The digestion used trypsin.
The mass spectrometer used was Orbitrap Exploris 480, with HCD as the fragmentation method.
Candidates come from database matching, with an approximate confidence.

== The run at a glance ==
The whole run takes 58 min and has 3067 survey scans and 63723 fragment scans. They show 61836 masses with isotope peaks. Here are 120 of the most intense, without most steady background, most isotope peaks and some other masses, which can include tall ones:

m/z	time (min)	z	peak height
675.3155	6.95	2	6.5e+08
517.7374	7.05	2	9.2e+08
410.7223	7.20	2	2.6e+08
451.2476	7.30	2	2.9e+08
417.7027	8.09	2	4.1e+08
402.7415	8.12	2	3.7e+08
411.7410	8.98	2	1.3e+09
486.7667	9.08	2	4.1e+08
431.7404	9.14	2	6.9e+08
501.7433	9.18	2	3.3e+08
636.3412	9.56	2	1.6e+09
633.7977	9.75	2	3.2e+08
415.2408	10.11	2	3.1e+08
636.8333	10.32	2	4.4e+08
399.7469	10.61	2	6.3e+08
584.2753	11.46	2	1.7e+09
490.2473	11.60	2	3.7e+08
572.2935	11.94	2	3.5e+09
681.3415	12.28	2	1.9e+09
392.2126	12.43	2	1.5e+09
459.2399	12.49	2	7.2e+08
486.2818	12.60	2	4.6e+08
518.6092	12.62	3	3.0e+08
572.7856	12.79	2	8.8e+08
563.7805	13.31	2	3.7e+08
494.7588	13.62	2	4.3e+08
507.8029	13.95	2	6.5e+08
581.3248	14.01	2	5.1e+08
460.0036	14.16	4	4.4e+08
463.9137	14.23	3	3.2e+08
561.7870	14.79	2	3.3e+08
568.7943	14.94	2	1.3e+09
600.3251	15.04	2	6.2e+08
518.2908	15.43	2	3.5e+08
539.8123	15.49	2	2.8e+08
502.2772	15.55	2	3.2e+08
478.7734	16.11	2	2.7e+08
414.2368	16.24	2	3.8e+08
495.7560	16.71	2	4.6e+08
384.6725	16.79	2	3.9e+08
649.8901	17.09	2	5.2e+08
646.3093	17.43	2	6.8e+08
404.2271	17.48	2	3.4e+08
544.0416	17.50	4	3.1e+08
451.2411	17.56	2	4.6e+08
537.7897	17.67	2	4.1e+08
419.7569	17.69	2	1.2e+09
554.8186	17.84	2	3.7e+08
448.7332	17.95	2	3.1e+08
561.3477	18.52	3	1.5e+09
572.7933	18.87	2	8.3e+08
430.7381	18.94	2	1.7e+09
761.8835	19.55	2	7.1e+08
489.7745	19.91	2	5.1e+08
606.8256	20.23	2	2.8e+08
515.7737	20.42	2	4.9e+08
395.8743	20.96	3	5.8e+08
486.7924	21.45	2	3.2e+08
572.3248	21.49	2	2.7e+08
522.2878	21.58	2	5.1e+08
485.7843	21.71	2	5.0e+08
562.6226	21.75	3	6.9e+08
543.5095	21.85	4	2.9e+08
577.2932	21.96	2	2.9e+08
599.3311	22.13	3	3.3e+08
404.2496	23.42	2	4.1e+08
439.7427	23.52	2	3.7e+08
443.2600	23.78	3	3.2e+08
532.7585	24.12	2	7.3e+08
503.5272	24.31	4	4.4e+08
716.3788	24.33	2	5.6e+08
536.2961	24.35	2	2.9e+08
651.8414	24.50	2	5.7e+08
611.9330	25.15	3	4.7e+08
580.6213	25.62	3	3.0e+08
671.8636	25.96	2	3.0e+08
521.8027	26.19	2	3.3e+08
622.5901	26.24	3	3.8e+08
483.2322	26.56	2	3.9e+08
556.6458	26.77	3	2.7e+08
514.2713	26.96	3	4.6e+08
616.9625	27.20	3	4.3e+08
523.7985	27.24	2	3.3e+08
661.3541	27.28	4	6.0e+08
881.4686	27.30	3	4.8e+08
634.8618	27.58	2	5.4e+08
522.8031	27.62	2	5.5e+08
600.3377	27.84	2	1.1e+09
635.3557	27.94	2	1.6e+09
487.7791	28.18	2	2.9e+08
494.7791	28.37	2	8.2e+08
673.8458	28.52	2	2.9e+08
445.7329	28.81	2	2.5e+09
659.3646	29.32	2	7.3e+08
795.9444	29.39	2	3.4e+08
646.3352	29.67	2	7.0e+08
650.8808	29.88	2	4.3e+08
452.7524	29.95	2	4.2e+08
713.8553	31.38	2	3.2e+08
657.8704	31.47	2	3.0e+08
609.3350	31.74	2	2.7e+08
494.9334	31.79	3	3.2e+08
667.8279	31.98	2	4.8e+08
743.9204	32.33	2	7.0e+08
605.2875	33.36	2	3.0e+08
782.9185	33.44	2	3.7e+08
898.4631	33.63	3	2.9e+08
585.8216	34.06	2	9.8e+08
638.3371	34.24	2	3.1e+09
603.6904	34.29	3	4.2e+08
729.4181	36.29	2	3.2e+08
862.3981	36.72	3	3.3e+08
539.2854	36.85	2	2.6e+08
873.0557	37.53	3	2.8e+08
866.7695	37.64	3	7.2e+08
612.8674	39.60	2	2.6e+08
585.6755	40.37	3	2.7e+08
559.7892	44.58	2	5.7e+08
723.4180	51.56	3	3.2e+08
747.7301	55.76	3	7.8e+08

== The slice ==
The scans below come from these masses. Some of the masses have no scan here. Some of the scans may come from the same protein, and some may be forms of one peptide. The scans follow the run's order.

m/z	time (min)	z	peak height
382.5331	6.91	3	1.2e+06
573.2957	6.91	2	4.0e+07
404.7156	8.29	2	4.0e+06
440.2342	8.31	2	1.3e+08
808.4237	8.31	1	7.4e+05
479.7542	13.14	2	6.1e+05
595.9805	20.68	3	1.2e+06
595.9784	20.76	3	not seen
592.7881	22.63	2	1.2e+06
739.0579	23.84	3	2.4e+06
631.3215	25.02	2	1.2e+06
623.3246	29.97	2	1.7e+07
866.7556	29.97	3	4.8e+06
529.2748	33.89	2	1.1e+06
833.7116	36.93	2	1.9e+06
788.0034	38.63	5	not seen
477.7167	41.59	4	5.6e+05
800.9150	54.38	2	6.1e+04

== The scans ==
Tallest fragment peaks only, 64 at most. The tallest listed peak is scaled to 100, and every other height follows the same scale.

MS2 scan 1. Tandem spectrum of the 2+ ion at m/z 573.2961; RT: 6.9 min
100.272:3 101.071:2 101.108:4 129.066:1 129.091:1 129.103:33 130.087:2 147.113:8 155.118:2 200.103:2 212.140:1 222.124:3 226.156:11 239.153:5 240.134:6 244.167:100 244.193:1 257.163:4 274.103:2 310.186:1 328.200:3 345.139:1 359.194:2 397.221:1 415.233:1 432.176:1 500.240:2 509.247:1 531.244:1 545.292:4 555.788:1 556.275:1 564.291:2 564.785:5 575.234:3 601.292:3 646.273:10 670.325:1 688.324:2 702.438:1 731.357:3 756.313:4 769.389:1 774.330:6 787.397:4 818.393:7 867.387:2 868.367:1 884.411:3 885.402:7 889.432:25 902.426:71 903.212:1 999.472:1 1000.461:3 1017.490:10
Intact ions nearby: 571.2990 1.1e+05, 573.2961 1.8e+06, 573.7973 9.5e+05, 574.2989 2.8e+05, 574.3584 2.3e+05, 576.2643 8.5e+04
What each peak is: 147.113 [y_1 +K]; 244.167 [y_2 +P]; 359.194 [y_3 +D]; 545.292 [y_5 +SV]; 731.357 [y_7 +GE]; 818.393 [y_8 +S]; 889.432 [y_9 +A]; 1017.490 [y_10 +Q]; 509.247 [y_10++]; 257.163 [b_2 +KQ]; 328.200 [b_3 +A]; 415.233 [b_4 +S]; 601.292 [b_6 +GE]; 688.324 [b_7 +S]; 787.397 [b_8 +V]; 902.426 [b_9 +D]; 999.472 [b_10 +P]; 500.240 [b_10++]; 129.103 [y_1-H2O]; 130.087 [y_1-NH3]; 226.156 [y_2-H2O]; 1000.461 [y_10-NH3]; 239.153 [b_2-H2O]; 240.134 [b_2-NH3]; 310.186 [b_3-H2O]; 397.221 [b_4-H2O]; 670.325 [b_7-H2O]; 769.389 [b_8-H2O]; 884.411 [b_9-H2O]; 885.402 [b_9-NH3]; 101.108 [a_1]; 564.291 [prec-H2O++]; 564.785 [prec-NH3++]; 200.103 [int. QA]; 274.103 [int. SGE]; 345.139 [int. ASGE]; 101.071 [Imm-Q]
Leading candidate: KQASGESVDPK
Reliability: high, 99%

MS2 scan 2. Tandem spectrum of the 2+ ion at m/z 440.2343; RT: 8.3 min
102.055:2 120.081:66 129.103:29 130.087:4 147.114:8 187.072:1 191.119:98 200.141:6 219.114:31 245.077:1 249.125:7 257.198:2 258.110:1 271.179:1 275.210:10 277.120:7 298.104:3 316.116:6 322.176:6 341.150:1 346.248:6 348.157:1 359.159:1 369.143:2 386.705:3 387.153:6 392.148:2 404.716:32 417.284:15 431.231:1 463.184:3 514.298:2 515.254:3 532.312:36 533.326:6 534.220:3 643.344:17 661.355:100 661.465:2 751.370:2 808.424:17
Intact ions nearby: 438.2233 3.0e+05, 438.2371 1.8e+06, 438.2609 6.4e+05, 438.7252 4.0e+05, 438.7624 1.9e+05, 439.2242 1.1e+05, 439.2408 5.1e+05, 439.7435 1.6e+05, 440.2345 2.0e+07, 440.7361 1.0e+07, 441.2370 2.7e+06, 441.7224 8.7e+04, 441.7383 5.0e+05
What each peak is: 147.114 [y_1 +K]; 275.210 [y_2 +K]; 346.248 [y_3 +A]; 417.284 [y_4 +A]; 532.312 [y_5 +D]; 661.355 [y_6 +E]; 808.424 [y_7 +F]; 404.716 [y_7++]; 219.114 [b_2 +AF]; 348.157 [b_3 +E]; 463.184 [b_4 +D]; 534.220 [b_5 +A]; 129.103 [y_1-H2O]; 130.087 [y_1-NH3]; 257.198 [y_2-H2O]; 514.298 [y_5-H2O]; 643.344 [y_6-H2O]; 322.176 [y_6-H2O++]; 191.119 [a_2]; 431.231 [prec-H2O++]; 187.072 [int. DA]; 200.141 [int. AK]; 245.077 [int. ED]; 249.125 [int. FE-CO]; 258.110 [int. DAA]; 271.179 [int. AAK]; 277.120 [int. FE]; 298.104 [int. EDA-H2O]; 316.116 [int. EDA]; 387.153 [int. EDAA]; 392.148 [int. FED]; 102.055 [Imm-E]; 120.081 [Imm-F]
Leading candidate: AFEDAAKK
Reliability: high, 99%

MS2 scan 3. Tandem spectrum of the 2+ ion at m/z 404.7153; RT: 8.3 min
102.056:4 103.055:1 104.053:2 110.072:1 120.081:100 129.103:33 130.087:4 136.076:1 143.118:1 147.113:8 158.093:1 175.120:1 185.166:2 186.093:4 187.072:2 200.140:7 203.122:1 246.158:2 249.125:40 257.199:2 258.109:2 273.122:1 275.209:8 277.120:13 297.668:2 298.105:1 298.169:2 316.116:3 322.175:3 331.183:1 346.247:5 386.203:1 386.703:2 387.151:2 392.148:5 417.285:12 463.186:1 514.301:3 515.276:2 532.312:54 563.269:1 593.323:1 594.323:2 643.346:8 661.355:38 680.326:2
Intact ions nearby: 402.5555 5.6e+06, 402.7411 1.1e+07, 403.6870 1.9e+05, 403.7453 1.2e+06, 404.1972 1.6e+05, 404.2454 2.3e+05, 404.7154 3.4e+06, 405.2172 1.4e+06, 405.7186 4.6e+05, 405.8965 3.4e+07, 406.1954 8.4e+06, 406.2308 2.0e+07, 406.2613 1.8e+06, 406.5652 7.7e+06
Relative to scan 2, the neutral mass is about 71.04 Da lighter. The two peak together, so the shorter may have broken off the longer in the ion source. Recurring here: that scan's y_1, y_2, y_3, y_4, y_5 and y_6. Shifted by that mass: scan 2's b_3 to 277.120 (b_2 here), b_4 to 392.148 (b_3 here), b_5 to 463.186 (b_4 here).
What each peak is: 147.113 [y_1 +K]; 275.209 [y_2 +K]; 346.247 [y_3 +A]; 417.285 [y_4 +A]; 532.312 [y_5 +D]; 661.355 [y_6 +E]; 331.183 [y_6++]; 277.120 [b_2 +FE]; 392.148 [b_3 +D]; 463.186 [b_4 +A]; 129.103 [y_1-H2O]; 130.087 [y_1-NH3]; 257.199 [y_2-H2O]; 514.301 [y_5-H2O]; 643.346 [y_6-H2O]; 322.175 [y_6-H2O++]; 249.125 [a_2]; 187.072 [int. DA]; 200.140 [int. AK]; 258.109 [int. DAA]; 298.105 [int. EDA-H2O]; 316.116 [int. EDA]; 386.203 [int. DAAK]; 387.151 [int. EDAA]; 102.056 [Imm-E]; 120.081 [Imm-F]
Leading candidate: FEDAAKK
Reliability: high, 99%

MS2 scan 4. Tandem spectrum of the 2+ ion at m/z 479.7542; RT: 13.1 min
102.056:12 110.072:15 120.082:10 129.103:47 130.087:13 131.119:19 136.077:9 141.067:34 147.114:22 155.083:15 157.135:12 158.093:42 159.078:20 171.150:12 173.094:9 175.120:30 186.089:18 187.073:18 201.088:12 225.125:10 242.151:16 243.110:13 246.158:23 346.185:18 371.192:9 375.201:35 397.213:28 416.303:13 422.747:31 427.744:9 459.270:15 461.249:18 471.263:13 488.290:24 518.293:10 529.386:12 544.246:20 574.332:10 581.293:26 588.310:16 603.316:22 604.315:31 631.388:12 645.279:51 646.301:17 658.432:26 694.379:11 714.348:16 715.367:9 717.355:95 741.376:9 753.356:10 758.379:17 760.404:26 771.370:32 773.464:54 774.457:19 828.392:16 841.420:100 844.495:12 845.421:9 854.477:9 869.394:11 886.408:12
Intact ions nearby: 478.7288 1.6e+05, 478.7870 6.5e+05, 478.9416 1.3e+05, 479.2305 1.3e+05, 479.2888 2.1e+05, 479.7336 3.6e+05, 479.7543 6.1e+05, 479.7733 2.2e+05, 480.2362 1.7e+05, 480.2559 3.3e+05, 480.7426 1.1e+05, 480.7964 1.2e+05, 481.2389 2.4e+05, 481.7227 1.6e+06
What each peak is: 175.120 [y_1 +R]; 346.185 [y_3 +GN]; 459.270 [y_4 +L]; 588.310 [y_5 +E]; 717.355 [y_6 +E]; 845.421 [y_7 +Q]; 242.151 [b_2 +LQ]; 371.192 [b_3 +E]; 158.093 [y_1-NH3]; 828.392 [y_7-NH3]; 225.125 [b_2-NH3]; 102.056 [Imm-E]
Leading candidate: LQEELGNR
Reliability: high, 99%
Probable second peptide in the scan: NADELLRK/2 at m/z 479.77, with 147.114 [y_1]; 186.089 [b_2]; 416.303 [y_3]; 529.386 [y_4]; 658.432 [y_5]; 844.495 [y_7]

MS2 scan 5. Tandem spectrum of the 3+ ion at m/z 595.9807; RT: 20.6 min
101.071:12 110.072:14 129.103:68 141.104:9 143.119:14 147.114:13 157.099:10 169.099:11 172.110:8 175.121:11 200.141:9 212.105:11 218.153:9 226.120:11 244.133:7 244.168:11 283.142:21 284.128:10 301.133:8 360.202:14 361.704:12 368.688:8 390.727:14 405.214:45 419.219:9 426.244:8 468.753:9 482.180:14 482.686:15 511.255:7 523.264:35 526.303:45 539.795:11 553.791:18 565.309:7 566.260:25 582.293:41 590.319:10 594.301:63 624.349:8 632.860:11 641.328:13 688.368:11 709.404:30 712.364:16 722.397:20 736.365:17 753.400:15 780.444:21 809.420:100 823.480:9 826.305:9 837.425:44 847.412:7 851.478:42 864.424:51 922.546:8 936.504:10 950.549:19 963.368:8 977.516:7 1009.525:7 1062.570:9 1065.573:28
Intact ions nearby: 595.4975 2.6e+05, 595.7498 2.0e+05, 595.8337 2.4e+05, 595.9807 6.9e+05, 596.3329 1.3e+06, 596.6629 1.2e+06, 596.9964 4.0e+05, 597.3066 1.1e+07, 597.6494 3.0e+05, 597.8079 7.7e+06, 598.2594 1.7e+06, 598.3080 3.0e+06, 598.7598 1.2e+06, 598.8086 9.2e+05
What each peak is: 147.114 [y_1 +K]; 244.168 [y_2 +P]; 526.303 [y_5 +PNA]; 641.328 [y_6 +D]; 712.364 [y_7 +A]; 809.420 [y_8 +P]; 405.214 [y_8++]; 169.099 [b_2 +AP]; 582.293 [b_6]; 736.365 [b_8 +PG]; 864.424 [b_9 +Q]; 977.516 [b_10 +I]; 129.103 [y_1-H2O]; 594.301 [y_12-NH3++]; 847.412 [b_9-NH3]; 141.104 [a_2]; 283.142 [int. QPG]; 284.128 [int. PAD]; 511.255 [int. PIGDQ]; 566.260 [int. PADPNA]; 101.071 [Imm-Q]
Leading candidate: APIGDQPGQIPADPNAPK
Reliability: high, 99%

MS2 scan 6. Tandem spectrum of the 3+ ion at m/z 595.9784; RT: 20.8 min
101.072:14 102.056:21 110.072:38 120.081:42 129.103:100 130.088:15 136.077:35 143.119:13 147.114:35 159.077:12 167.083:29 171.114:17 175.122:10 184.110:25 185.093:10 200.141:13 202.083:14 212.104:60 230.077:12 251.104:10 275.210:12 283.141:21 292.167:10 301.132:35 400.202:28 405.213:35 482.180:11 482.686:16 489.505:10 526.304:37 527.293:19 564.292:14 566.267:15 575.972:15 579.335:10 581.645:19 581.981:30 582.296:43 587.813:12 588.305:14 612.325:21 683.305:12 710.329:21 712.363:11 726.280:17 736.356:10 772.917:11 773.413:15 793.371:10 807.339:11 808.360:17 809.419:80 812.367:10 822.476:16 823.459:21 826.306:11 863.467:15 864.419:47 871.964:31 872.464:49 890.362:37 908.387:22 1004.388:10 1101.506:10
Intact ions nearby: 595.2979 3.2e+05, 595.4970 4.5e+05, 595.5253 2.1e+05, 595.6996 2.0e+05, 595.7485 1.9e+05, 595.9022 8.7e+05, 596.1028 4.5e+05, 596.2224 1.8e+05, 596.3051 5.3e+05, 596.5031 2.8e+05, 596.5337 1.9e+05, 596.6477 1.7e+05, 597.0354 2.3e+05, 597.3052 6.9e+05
The same precursor as scan 5 and at about the same time. The peaks in common include scan 5's b_6, b_8, b_9, y_1, y_5, y_7, y_8 and y_8++.
What each peak is: 147.114 [y_1 +K]; 526.304 [y_5]; 712.363 [y_7 +AD]; 809.419 [y_8 +P]; 405.213 [y_8++]; 582.296 [b_6]; 736.356 [b_8 +PG]; 864.419 [b_9 +Q]; 129.103 [y_1-H2O]; 130.088 [y_1-NH3]; 283.141 [int. QPG]; 101.072 [Imm-Q]
Leading candidate: APIGDQPGQIPADPNAPK
Reliability: fairly high, 90%
Probable second peptide in the scan: YHVYDETIPNPTDENVHKGVEVYKK/5 at m/z 595.70, with 275.210 [y_2]; 301.132 [b_2]; 400.202 [b_3]; 807.339 [b_6]; 822.476 [y_7]; 908.387 [b_7]

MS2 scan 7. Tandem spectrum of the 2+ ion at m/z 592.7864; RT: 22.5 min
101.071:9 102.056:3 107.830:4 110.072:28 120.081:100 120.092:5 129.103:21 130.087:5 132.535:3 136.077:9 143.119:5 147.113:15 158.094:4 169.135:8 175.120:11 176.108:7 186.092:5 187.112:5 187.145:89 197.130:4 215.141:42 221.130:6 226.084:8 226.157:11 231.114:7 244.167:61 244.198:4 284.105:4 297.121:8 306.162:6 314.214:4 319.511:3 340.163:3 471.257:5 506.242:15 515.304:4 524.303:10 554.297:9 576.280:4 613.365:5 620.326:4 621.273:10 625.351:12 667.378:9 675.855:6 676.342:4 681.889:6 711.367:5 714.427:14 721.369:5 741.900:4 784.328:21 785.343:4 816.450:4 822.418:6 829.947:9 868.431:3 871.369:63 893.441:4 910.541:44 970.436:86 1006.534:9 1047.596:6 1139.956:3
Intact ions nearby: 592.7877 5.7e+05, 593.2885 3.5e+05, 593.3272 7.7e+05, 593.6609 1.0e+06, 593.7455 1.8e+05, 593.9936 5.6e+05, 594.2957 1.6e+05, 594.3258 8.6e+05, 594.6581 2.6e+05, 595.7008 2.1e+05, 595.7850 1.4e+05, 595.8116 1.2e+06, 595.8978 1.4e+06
What each peak is: 175.120 [y_1 +R]; 306.162 [y_2 +M]; 506.242 [y_4 +AE]; 621.273 [y_5 +D]; 784.328 [y_6 +Y]; 871.369 [y_7 +S]; 970.436 [y_8 +V]; 215.141 [b_2 +TI]; 314.214 [b_3 +V]; 158.094 [y_1-NH3]; 197.130 [b_2-H2O]; 187.145 [a_2]; 102.056 [Imm-E]; 136.077 [Imm-Y]
Leading candidate: TIVSYDAEMR
Reliability: high, 99%

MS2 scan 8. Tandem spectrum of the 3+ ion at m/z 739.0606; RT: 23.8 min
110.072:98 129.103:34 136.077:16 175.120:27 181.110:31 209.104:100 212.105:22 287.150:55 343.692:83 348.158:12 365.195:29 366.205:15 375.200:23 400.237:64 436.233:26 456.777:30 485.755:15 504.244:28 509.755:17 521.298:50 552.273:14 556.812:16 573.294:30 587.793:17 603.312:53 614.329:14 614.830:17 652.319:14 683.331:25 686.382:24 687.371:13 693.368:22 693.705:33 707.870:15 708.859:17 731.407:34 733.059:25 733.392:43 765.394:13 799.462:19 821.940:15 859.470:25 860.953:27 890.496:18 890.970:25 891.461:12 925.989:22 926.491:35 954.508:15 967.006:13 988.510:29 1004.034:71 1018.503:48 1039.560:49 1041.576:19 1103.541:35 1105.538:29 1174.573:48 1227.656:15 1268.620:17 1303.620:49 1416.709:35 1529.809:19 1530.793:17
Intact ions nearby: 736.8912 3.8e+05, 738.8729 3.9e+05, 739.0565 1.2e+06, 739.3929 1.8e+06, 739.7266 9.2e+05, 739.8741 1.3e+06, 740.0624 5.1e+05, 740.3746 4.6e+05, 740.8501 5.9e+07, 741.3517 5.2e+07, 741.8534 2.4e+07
What each peak is: 175.120 [y_1 +R]; 375.200 [y_3 +AE]; 504.244 [y_4 +E]; 603.312 [y_5 +V]; 731.407 [y_6 +K]; 366.205 [y_6++]; 859.470 [y_7 +Q]; 988.510 [y_8 +E]; 1103.541 [y_9 +D]; 552.273 [y_9++]; 1174.573 [y_10 +A]; 587.793 [y_10++]; 1303.620 [y_11 +E]; 652.319 [y_11++]; 1416.709 [y_12 +L]; 708.859 [y_12++]; 765.394 [y_13++ +L]; 821.940 [y_14++ +L]; 925.989 [y_16++ +AH]; 1004.034 [y_18++ +GV]; 1039.560 [y_19++ +A]; 693.368 [y_19+++]; 209.104 [b_2 +HA]; 365.195 [b_4 +GV]; 436.233 [b_5 +A]; 573.294 [b_6 +H]; 287.150 [b_6++]; 686.382 [b_7 +L]; 343.692 [b_7++]; 799.462 [b_8 +L]; 400.237 [b_8++]; 456.777 [b_9++ +L]; 521.298 [b_10++ +E]; 556.812 [b_11++ +A]; 1227.656 [b_12 +D]; 614.329 [b_12++]; 485.755 [y_8-H2O++]; 967.006 [y_17-NH3++]; 181.110 [a_2]; 733.059 [prec-H2O+++]; 110.072 [Imm-H]; 614.830 [b_12++ iso1]; 693.705 [y_19+++ iso1]; 733.392 [prec-H2O+++ iso1]; 926.491 [y_16++ iso1]
Leading candidate: HAGVAHLLLEADEQKVEAER
Reliability: high, 99%

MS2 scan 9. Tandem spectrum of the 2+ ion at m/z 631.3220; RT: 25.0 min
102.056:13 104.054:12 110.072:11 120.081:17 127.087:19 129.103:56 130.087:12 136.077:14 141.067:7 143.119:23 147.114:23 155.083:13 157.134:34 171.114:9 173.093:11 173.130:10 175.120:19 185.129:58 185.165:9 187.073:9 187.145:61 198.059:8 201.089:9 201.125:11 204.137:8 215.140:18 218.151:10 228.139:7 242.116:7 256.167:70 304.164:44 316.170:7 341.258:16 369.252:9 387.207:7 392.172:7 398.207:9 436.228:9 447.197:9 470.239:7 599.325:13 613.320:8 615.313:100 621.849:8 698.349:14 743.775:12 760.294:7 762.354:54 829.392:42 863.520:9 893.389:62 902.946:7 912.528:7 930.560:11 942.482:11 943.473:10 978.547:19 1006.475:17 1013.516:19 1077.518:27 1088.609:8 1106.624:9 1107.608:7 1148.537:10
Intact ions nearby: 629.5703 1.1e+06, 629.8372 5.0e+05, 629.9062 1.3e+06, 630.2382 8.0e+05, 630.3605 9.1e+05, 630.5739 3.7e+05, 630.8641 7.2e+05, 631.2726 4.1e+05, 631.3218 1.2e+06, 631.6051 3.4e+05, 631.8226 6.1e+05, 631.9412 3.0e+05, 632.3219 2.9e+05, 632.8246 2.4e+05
What each peak is: 175.120 [y_1 +R]; 304.164 [y_2 +E]; 615.313 [y_5 +PVD]; 762.354 [y_6 +M(ox)]; 893.389 [y_7 +M]; 447.197 [y_7++]; 1006.475 [y_8 +L]; 1077.518 [y_9 +A]; 185.129 [b_2 +LA]; 256.167 [b_3 +A]; 369.252 [b_4 +L]; 698.349 [y_6-CH4SO]; 829.392 [y_7-CH4SO]; 942.482 [y_8-CH4SO]; 1013.516 [y_9-CH4SO]; 157.134 [a_2]; 341.258 [a_4]; 599.325 [prec-CH4SO++]; 316.170 [int. ALM]; 387.207 [int. AALM]; 392.172 [int. LMM(ox)]; 102.056 [Imm-E]; 104.054 [Imm-M]
Leading candidate: LAALMM(ox)PVDER
Reliability: high, 98%

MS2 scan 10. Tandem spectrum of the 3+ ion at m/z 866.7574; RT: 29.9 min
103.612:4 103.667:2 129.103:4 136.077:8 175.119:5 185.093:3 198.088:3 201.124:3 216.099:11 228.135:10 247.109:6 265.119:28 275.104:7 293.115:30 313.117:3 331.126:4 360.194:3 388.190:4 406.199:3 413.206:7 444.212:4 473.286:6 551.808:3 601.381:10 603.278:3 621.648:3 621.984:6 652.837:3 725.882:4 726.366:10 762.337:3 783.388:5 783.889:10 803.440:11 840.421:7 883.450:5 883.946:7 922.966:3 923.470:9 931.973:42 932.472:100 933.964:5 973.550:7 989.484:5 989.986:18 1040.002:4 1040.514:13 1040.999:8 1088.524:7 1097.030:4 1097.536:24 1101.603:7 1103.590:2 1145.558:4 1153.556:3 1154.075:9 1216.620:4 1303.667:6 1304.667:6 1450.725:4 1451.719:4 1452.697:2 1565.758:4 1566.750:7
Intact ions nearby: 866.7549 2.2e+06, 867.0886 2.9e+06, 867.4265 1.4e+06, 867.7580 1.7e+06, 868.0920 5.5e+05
What each peak is: 175.119 [y_1 +R]; 473.286 [y_4 +GLQ]; 601.381 [y_5 +K]; 803.440 [y_7 +SD]; 973.550 [y_9 +GI]; 1101.603 [y_10 +Q]; 1216.620 [y_11 +D]; 1303.667 [y_12 +S]; 1450.725 [y_13 +F]; 725.882 [y_13++]; 1565.758 [y_14 +D]; 783.388 [y_14++]; 883.450 [y_16++ +SI]; 931.973 [y_17++ +P]; 989.484 [y_18++ +D]; 1040.002 [y_19++ +T]; 1097.030 [y_20++ +N]; 1153.556 [y_21++ +I]; 293.115 [b_2 +EY]; 406.199 [b_3 +I]; 922.966 [y_17-H2O++]; 923.470 [y_17-NH3++]; 1088.524 [y_20-NH3++]; 275.104 [b_2-H2O]; 388.190 [b_3-H2O]; 603.278 [b_5-H2O]; 265.119 [a_2]; 185.093 [int. PS]; 198.088 [int. NT-H2O]; 201.124 [int. SI]; 216.099 [int. NT]; 228.135 [int. IN]; 313.117 [int. NTD-H2O]; 331.126 [int. NTD]; 413.206 [int. DPSI]; 444.212 [int. INTD]; 136.077 [Imm-Y]; 883.946 [y_16++ iso1]; 1304.667 [y_12 iso1]; 1451.719 [y_13 iso1]; 1566.750 [y_14 iso1]
Leading candidate: EYINTDPSIDFSDQGISDKGLQR
Reliability: high, 99%

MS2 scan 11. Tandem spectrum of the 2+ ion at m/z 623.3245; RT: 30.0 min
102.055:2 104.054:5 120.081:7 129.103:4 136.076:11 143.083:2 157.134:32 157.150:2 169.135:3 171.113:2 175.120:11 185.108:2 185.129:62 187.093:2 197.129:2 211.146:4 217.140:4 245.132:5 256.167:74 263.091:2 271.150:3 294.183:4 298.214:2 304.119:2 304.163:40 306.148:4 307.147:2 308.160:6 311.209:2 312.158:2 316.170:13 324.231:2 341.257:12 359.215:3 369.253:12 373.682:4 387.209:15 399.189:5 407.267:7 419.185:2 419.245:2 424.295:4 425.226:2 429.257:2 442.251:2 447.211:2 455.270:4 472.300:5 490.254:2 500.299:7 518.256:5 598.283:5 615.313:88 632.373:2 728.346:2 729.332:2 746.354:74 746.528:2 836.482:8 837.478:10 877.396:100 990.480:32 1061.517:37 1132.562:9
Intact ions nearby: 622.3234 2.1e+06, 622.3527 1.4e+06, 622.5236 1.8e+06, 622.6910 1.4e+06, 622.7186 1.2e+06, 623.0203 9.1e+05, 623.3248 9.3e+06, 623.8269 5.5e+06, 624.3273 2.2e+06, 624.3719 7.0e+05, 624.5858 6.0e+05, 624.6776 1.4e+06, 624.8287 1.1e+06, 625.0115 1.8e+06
Compared with scan 9, the neutral mass is about 16.00 Da lighter. Recurring here: scan 9's b_2, b_3, b_4, y_1, y_2 and y_5. Shifted by that mass: scan 9's y_6 to 746.354, y_7 to 877.396, y_8 to 990.480, y_9 to 1061.517.
What each peak is: 175.120 [y_1 +R]; 304.163 [y_2 +E]; 518.256 [y_4 +VD]; 615.313 [y_5 +P]; 308.160 [y_5++]; 746.354 [y_6 +M]; 373.682 [y_6++]; 877.396 [y_7 +M]; 990.480 [y_8 +L]; 1061.517 [y_9 +A]; 1132.562 [y_10 +A]; 185.129 [b_2 +LA]; 256.167 [b_3 +A]; 369.253 [b_4 +L]; 598.283 [y_5-NH3]; 728.346 [y_6-H2O]; 729.332 [y_6-NH3]; 157.134 [a_2]; 341.257 [a_4]; 143.083 [int. AA]; 169.135 [int. PV-CO]; 197.129 [int. PV]; 217.140 [int. LM-CO]; 245.132 [int. LM]; 263.091 [int. MM]; 312.158 [int. PVD]; 316.170 [int. ALM]; 387.209 [int. AALM]; 447.211 [int. ALMM]; 102.055 [Imm-E]; 104.054 [Imm-M]
Leading candidate: LAALMMPVDER
Reliability: high, 99%

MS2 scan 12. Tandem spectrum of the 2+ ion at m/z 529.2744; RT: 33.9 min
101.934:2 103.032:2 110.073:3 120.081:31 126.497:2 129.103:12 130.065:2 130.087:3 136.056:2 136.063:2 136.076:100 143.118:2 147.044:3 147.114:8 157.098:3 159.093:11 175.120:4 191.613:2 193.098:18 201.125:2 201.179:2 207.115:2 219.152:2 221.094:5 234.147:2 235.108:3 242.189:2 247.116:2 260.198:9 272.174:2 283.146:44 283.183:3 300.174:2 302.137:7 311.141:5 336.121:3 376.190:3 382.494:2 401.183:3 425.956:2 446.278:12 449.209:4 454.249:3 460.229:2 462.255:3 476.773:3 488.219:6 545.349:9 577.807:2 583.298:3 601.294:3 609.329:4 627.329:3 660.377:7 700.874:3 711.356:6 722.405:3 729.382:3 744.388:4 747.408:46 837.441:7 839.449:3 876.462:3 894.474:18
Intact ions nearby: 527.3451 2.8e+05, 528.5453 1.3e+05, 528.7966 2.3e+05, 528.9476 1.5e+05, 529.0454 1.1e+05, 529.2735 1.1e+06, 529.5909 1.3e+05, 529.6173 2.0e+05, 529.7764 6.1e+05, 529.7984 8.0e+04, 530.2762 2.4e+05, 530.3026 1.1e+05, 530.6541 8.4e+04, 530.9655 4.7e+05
What each peak is: 147.114 [y_1 +K]; 260.198 [y_2 +L]; 446.278 [y_3 +W]; 545.349 [y_4 +V]; 660.377 [y_5 +D]; 747.408 [y_6 +S]; 894.474 [y_7 +F]; 311.141 [b_2 +YF]; 129.103 [y_1-H2O]; 130.087 [y_1-NH3]; 242.189 [y_2-H2O]; 876.462 [y_7-H2O]; 283.146 [a_2]; 207.115 [int. FS-CO]; 235.108 [int. FS]; 300.174 [int. WL]; 302.137 [int. SDV]; 401.183 [int. DVW]; 449.209 [int. FSDV]; 488.219 [int. SDVW]; 120.081 [Imm-F]; 136.076 [Imm-Y]; 159.093 [Imm-W]
Leading candidate: YFSDVWLK
Reliability: high, 99%

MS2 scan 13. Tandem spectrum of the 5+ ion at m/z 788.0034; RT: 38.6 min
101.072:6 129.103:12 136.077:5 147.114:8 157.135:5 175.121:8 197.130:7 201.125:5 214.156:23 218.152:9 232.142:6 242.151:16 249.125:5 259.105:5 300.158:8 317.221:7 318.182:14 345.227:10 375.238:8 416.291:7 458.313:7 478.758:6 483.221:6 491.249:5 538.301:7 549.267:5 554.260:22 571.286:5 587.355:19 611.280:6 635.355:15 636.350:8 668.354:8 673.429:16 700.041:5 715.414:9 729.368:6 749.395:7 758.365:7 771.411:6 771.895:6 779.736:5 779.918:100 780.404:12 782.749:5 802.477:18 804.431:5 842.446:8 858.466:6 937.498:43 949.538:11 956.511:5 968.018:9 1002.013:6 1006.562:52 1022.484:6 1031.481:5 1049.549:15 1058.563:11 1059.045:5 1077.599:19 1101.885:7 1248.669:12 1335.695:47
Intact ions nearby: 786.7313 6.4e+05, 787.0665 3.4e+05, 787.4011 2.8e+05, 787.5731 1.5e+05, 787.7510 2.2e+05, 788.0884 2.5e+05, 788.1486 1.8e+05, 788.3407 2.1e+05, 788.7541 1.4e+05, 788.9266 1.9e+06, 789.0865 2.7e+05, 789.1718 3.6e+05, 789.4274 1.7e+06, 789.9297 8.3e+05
What each peak is: none made
Leading candidate: unassigned
Some peaks fit a peptide that may have been co-isolated: QISGNAGFEGSIVVAK/2 at m/z 788.93, with 147.114 [y_1]; 218.152 [y_2]; 242.151 [b_2]; 317.221 [y_3]; 571.286 [b_6]; 673.429 [y_7]; 949.538 [y_9]; 1006.562 [y_10]; 1077.599 [y_11]; 1335.695 [y_14]

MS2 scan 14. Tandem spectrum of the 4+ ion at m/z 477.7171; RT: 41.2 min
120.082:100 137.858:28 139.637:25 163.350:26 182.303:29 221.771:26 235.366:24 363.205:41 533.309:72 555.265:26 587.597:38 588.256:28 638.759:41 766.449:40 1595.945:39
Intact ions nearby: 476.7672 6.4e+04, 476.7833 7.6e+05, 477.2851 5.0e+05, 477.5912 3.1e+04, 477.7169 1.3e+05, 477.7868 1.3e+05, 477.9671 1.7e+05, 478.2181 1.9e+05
What each peak is: none made
Leading candidate: unknown

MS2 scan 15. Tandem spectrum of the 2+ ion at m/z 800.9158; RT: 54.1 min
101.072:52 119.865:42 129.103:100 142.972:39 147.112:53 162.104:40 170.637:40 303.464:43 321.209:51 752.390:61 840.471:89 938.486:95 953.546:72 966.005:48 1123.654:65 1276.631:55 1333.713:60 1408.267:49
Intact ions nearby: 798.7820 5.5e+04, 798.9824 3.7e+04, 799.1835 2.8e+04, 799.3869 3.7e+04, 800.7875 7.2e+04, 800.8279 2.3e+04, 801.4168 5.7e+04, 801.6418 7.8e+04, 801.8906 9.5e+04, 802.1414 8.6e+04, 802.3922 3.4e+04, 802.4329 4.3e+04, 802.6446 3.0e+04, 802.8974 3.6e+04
What each peak is: none made
Leading candidate: no confident match

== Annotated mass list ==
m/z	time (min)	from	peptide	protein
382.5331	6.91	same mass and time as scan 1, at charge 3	KQASGESVDPK	Probable membrane transporter protein (A0A4P6HGU7)
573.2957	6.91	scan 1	KQASGESVDPK	Probable membrane transporter protein (A0A4P6HGU7)
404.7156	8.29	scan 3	FEDAAKK	Probable membrane transporter protein (A0A4P6HGU7)
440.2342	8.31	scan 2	AFEDAAKK	Probable membrane transporter protein (A0A4P6HGU7)
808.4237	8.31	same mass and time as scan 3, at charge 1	FEDAAKK	Probable membrane transporter protein (A0A4P6HGU7)
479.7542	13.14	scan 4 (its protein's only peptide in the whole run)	LQEELGNR	Nucleoid-associated protein SAMN02745218_01534 (A0A1M4Z822) (rests on one peptide)
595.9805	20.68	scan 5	APIGDQPGQIPADPNAPK	Probable membrane transporter protein (A0A4P6HGU7)
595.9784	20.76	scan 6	APIGDQPGQIPADPNAPK	Probable membrane transporter protein (A0A4P6HGU7)
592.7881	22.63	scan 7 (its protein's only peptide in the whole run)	TIVSYDAEMR	Uncharacterized protein (A0A4P6HMZ6) (rests on one peptide)
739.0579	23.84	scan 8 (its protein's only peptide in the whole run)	HAGVAHLLLEADEQKVEAER	Sodium:proton exchanger (A0A4V0YQM6) (rests on one peptide)
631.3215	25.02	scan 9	LAALMM(ox)PVDER	Lipoprotein (A0A4P6HKD9)
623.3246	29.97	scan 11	LAALMMPVDER	Lipoprotein (A0A4P6HKD9)
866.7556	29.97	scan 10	EYINTDPSIDFSDQGISDKGLQR	Lipoprotein (A0A4P6HKD9)
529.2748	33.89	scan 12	YFSDVWLK	Probable membrane transporter protein (A0A4P6HGU7)
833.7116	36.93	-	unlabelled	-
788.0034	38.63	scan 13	unlabelled	-
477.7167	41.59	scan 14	unlabelled	-
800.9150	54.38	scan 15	unlabelled	-

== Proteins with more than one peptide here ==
- Scans 1, 2, 3, 5, 6 and 12: 5 peptides of Probable membrane transporter protein (C3Y92_03315, A0A4P6HGU7, Solidesulfovibrio carbinolicus). These scans cover residues 37-54, 217-234 and 352-359 of its 386 residues.
- Scans 9, 10 and 11: 2 peptides of Lipoprotein (C3Y92_10365, A0A4P6HKD9, Solidesulfovibrio carbinolicus). These scans cover residues 37-70 of its 290 residues.